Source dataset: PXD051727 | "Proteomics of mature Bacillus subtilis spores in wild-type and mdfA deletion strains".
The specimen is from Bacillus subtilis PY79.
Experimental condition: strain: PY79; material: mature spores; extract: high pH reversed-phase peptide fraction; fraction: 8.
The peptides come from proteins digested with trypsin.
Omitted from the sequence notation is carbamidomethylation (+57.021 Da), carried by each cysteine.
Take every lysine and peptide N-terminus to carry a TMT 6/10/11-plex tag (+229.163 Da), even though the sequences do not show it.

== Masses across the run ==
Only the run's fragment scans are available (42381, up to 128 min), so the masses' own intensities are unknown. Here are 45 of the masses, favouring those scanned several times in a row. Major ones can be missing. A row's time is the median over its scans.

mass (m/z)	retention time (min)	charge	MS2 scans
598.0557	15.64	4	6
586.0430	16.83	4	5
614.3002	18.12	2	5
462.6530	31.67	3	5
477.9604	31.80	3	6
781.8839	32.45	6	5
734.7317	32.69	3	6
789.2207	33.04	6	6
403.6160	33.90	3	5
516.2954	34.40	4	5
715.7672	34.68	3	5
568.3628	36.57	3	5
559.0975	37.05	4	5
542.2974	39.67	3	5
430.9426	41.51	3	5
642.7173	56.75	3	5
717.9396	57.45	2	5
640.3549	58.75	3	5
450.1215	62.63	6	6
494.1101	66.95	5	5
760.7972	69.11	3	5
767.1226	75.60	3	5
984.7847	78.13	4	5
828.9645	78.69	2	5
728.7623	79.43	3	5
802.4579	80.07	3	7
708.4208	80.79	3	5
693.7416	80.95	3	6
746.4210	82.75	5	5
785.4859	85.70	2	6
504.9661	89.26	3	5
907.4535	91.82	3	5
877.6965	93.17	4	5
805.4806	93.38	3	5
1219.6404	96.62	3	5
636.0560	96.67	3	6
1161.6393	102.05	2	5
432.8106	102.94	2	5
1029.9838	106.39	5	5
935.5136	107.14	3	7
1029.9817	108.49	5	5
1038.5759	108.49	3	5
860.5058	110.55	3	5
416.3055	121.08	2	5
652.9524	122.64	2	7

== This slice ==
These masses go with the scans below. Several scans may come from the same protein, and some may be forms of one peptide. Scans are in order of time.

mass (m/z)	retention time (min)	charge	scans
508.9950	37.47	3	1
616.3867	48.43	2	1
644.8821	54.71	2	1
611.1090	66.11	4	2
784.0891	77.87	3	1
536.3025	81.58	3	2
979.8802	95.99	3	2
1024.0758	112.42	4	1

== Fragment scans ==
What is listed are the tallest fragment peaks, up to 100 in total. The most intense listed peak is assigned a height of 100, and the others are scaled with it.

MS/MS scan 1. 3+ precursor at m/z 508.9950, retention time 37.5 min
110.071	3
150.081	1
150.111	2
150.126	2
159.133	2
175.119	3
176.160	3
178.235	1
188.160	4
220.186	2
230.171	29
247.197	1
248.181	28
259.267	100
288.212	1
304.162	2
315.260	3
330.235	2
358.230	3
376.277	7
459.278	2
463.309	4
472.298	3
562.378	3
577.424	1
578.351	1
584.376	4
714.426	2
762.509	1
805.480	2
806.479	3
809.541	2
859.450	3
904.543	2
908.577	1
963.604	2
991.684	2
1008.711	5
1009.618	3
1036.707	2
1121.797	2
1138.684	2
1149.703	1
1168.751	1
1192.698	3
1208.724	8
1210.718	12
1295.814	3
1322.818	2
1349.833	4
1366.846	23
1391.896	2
Identified fragments:
230.171,whole tag
330.235,a1
358.230,b1
376.277,y1
459.278,b2
463.309,y2
562.378,y3
578.351,a3
584.376,y6²⁺
963.604,b4
1149.703,b6
Top hit: QTFKVSK
Confidence in the match: 90%
From: Translation initiation factor IF-2 (infB, P17889)

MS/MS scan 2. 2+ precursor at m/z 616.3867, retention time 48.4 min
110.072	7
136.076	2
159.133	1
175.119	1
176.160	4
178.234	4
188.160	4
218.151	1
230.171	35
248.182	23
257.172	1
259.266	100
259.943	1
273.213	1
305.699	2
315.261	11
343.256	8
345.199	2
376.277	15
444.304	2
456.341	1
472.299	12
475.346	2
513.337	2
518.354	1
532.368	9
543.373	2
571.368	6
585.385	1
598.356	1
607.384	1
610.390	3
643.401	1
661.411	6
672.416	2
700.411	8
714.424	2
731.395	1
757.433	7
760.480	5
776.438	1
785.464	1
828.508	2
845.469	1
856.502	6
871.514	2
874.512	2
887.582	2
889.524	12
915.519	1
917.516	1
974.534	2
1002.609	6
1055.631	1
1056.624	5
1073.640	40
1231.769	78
Identified fragments:
230.171,whole tag
315.261,a1
343.256,b1
376.277,y1
444.304,a2
472.299,b2
475.346,y2
532.368,y3
543.373,a3
571.368,b3
607.384,precursor-H2O²⁺
643.401,y4-H2O
661.411,y4
672.416,a4
700.411,b4
757.433,b5
760.480,y5
828.508,a6
856.502,b6
871.514,y6-H2O
889.524,y6
1231.769,precursor
Top hit: IEVEGVK
Confidence in the match: 98%
From: Translation initiation factor IF-2 (infB, P17889)

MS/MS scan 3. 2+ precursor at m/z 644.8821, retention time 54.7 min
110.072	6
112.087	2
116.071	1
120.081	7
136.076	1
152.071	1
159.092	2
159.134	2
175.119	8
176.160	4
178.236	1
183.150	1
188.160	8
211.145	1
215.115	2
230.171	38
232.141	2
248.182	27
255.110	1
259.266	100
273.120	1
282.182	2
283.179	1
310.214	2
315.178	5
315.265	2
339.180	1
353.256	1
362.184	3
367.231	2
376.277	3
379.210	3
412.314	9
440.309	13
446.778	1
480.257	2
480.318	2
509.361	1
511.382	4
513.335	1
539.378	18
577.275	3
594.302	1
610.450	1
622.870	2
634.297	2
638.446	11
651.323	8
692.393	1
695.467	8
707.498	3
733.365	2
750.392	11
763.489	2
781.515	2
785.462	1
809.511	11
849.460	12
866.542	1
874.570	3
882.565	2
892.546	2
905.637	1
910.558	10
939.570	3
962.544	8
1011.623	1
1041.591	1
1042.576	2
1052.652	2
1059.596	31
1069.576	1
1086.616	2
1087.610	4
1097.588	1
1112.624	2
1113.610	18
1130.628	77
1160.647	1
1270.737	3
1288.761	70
Identified fragments:
112.087,immonium R-NH3
120.081,immonium F
175.119,y1
215.115,y2-NH3
230.171,whole tag
232.141,y2
255.110,int GNT-H2O
273.120,int GNT
362.184,y3-NH3
379.210,y3
412.314,a2
440.309,b2
480.257,y4
511.382,a3
539.378,b3
577.275,y5-NH3
594.302,y5
610.450,a4
634.297,y6-NH3
638.446,b4
651.323,y6
695.467,b5
733.365,y7-NH3
750.392,y7
781.515,a6
809.511,b6
849.460,y8
882.565,a7
892.546,b7-H2O
910.558,b7
962.544,y9
1288.761,precursor
Top hit: PIVVGNTFGR
Confidence in the match: 99%
From: Translation initiation factor IF-2 (infB, P17889)

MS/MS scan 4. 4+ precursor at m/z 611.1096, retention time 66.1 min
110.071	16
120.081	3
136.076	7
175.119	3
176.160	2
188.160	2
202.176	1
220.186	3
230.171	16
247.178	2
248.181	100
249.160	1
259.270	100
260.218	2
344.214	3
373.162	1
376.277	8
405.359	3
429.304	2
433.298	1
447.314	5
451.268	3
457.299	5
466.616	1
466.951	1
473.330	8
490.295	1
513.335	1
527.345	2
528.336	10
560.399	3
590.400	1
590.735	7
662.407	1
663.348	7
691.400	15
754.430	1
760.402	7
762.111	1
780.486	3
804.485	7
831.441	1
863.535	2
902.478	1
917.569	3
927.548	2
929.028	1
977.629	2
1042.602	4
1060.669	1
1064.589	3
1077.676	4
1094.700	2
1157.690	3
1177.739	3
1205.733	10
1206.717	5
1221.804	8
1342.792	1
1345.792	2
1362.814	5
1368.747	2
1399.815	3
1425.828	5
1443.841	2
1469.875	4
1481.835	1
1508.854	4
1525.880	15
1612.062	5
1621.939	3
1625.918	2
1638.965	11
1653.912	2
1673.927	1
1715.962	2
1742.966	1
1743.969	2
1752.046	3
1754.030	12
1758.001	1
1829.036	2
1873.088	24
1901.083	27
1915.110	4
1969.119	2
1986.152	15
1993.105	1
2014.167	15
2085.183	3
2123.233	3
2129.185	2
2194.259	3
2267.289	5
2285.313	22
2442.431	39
Identified fragments:
110.071,immonium H
120.081,immonium F
136.076,immonium Y
230.171,whole tag
376.277,y1
429.304,y2-H2O
447.314,y2
560.399,y3
780.486,y5
863.535,b3
927.548,y6
1077.676,b5
1177.739,a6
1205.733,b6
1342.792,b7
1425.828,b8-H2O
1443.841,b8
Top hit: KEFITQHTAFGYLAK
Confidence in the match: 90%
From: High-affinity zinc uptake system protein ZnuA (znuA, O34966)

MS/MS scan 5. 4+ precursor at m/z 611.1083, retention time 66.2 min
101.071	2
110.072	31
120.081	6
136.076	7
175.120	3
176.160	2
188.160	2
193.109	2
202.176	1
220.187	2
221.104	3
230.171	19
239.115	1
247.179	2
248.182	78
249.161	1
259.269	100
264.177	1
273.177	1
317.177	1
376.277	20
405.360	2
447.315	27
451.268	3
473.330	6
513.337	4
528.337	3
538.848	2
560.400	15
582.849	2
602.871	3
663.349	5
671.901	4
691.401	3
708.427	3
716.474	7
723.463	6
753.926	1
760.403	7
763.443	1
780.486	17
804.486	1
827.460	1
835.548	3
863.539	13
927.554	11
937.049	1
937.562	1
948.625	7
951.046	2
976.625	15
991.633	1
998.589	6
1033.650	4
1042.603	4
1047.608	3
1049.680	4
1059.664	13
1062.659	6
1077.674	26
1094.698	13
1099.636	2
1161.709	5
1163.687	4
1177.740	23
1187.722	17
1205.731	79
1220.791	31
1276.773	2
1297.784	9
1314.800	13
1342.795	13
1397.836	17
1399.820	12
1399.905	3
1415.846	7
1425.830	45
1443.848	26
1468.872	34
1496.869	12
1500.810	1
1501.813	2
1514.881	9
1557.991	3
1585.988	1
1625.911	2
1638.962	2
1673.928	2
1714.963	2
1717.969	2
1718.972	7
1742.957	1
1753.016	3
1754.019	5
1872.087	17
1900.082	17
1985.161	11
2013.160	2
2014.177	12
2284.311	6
The same precursor as scan 4 and at about the same time. Recurring here: that scan's b6, b7, b8, y1, y2, y3, y5 and y6.
Identified fragments:
101.071,immonium Q
110.072,immonium H
120.081,immonium F
136.076,immonium Y
221.104,int HT-H2O
230.171,whole tag
239.115,int HT
376.277,y1
447.315,y2
560.400,y3
671.901,b7²⁺
716.474,b2
723.463,y4
780.486,y5
835.548,a3
863.539,b3
927.554,y6
976.625,b4
998.589,y7
1049.680,a5
1059.664,b5-H2O
1077.674,b5
1099.636,y8
1177.740,a6
1187.722,b6-H2O
1205.731,b6
1314.800,a7
1342.795,b7
1415.846,a8
1425.830,b8-H2O
1443.848,b8
1496.869,b9-H2O
1514.881,b9
1718.972,b11
Top hit: KEFITQHTAFGYLAK
Confidence in the match: 99%
From: High-affinity zinc uptake system protein ZnuA (znuA, O34966)

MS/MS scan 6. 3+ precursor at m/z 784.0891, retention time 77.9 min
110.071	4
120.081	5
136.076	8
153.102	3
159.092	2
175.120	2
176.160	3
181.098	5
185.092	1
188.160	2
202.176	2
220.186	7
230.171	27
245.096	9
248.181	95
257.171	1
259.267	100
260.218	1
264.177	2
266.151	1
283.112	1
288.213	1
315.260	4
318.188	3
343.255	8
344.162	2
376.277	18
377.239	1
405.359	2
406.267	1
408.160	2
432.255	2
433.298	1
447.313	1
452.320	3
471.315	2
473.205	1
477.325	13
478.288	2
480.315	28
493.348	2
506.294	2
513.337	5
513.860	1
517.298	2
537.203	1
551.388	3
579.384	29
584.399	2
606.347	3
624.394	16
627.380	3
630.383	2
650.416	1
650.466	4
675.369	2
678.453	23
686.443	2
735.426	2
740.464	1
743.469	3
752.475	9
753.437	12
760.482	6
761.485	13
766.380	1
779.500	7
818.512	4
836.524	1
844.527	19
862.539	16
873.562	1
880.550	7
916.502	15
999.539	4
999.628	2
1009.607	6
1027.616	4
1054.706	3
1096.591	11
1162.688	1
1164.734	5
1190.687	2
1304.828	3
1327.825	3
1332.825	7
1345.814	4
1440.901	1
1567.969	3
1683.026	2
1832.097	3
Identified fragments:
110.071,immonium H
120.081,immonium F
136.076,immonium Y
230.171,whole tag
315.260,a1
343.255,b1
376.277,y1
408.160,int YPM[+15.9949]
452.320,a2
477.325,y2
480.315,b2
537.203,int PM[+15.9949]YE
551.388,a3
579.384,b3
624.394,y3
678.453,b4
735.426,y4-H2O
753.437,y4
761.485,b5-H2O
779.500,b5
862.539,b6-H2O
880.550,b6
916.502,y5
999.539,y6-CH4SO
999.628,a7
1009.607,b7-H2O
1027.616,b7
1096.591,y7-CH4SO
1162.688,a8
1190.687,b8
Top hit: LHVVTTFYPM[+15.9949]YEFTK
Confidence in the match: 99%
From: High-affinity zinc uptake system protein ZnuA (znuA, O34966)

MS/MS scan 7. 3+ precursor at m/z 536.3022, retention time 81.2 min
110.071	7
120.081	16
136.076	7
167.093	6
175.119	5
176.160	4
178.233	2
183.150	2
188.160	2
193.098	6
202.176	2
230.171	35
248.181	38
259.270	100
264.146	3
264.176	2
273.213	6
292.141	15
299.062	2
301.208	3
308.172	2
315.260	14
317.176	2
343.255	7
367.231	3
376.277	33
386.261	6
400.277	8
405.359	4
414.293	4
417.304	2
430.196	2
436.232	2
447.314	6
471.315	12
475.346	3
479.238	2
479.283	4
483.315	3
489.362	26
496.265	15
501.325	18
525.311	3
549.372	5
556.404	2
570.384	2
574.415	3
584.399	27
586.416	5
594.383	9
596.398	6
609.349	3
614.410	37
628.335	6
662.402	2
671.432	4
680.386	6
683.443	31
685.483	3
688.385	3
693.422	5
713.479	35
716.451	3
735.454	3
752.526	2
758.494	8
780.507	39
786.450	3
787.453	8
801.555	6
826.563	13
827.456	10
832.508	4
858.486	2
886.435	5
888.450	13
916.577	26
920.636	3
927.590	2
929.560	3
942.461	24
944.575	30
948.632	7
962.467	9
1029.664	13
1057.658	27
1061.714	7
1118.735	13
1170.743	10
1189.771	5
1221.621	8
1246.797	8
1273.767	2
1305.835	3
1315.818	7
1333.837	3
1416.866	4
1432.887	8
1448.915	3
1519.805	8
Identified fragments: -
Top hit: unassigned

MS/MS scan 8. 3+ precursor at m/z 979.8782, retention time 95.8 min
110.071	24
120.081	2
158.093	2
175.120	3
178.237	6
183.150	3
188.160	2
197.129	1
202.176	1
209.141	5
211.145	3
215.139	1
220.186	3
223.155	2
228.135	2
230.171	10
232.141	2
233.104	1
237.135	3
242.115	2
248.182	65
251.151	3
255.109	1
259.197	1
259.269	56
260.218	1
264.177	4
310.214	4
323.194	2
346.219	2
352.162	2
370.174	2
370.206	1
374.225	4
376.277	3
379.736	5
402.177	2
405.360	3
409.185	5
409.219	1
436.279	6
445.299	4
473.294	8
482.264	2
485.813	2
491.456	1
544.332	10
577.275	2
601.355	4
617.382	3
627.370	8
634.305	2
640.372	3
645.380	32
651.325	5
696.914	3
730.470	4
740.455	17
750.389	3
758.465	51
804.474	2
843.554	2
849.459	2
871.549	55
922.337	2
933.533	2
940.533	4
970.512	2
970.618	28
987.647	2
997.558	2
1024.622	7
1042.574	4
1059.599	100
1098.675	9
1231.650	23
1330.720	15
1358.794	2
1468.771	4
Compared with scan 3, the neutral mass is about 1648.86 Da heavier. Recurring here: scan 3's y1, y2, y6, y7 and y8.
Identified fragments:
110.071,immonium H
120.081,immonium F
158.093,y1-NH3
175.120,y1
183.150,int PI-CO
197.129,int TL-H2O
209.141,int HV-CO
211.145,int PI
215.139,int TL
223.155,int LH-CO
228.135,int VQ
230.171,whole tag
232.141,y2
237.135,int HV
251.151,int LH
259.197,a1
310.214,int PIV
374.225,b2
409.185,int HVGD
409.219,int GTLH
445.299,a3
473.294,b3
544.332,b4
577.275,y5-NH3
617.382,a5
627.370,b5-H2O
645.380,b5
651.325,y6
730.470,a6
740.455,b6-H2O
750.389,y7
758.465,b6
804.474,b14²⁺
843.554,a7
849.459,y8
871.549,b7
970.618,b8
1042.574,y10-NH3
1059.599,y10
1098.675,b9
1231.650,y12
1330.720,y13
Top hit: GSVATLLVQTGTLHVGDPIVVGNTFGR
Confidence in the match: 90%
From: Translation initiation factor IF-2 (infB, P17889)

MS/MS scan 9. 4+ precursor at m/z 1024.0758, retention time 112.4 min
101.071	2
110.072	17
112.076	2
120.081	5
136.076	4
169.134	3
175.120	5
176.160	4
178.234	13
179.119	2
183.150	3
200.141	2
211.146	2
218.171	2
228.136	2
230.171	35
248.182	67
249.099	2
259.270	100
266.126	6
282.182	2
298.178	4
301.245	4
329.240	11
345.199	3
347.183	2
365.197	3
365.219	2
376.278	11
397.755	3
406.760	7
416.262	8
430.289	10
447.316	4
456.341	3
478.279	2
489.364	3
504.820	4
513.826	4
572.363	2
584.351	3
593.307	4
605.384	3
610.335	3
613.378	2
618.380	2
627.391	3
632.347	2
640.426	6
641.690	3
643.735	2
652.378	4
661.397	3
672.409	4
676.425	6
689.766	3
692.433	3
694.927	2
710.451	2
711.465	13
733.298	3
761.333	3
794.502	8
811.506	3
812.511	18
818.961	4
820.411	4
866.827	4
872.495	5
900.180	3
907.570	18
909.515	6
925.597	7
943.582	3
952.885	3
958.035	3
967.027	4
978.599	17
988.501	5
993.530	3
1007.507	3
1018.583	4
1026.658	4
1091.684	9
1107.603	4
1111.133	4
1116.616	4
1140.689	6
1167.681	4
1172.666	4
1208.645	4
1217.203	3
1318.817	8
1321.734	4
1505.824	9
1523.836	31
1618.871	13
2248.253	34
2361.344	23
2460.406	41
Identified fragments:
110.072,immonium H
120.081,immonium F
228.136,int VGA
230.171,whole tag
376.278,y1
430.289,y2-NH3
447.316,y2
456.341,b2
618.380,y4
661.397,b11²⁺
818.961,b14²⁺
907.570,b7
958.035,y16²⁺
978.599,b8
1091.684,b9
1107.603,y20-NH3²⁺
1505.824,b13-H2O
1523.836,b13
Top hit: IIHTGVGAITESDIILASASN[+0.9840]AIVIGFNVRPDGNAK
Confidence in the match: 40%
Close rivals: IIHTGVGAITESDIILASASNAIVIGFN[+0.9840]VRPDGNAK 30%; IIHTGVGAITESDIILASASNAIVIGFNVRPDGNAK via the M+1 peak 15%
From: Translation initiation factor IF-2 (infB, P17889)

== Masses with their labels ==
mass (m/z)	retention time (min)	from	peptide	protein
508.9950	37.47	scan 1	QTFKVSK	infB
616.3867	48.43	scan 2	IEVEGVK	infB
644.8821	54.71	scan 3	PIVVGNTFGR	infB
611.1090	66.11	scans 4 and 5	KEFITQHTAFGYLAK	znuA
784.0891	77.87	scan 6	LHVVTTFYPM[+15.9949]YEFTK	znuA
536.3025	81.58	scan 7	unknown	-
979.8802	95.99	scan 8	GSVATLLVQTGTLHVGDPIVVGNTFGR	infB
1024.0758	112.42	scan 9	IIHTGVGAITESDIILASASN[+0.9840]AIVIGFNVRPDGNAK (uncertain)	infB

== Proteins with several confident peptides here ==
- Scans 1, 2, 3, 8 and 9: 5 peptides of Translation initiation factor IF-2 (infB, P17889). These scans cover residues 407-433, 539-545, 548-583 and 630-636 of its 716 residues.
- Scans 4, 5 and 6: 2 peptides of High-affinity zinc uptake system protein ZnuA (znuA, O34966). These scans cover residues 37-51 and 206-220 of its 319 residues.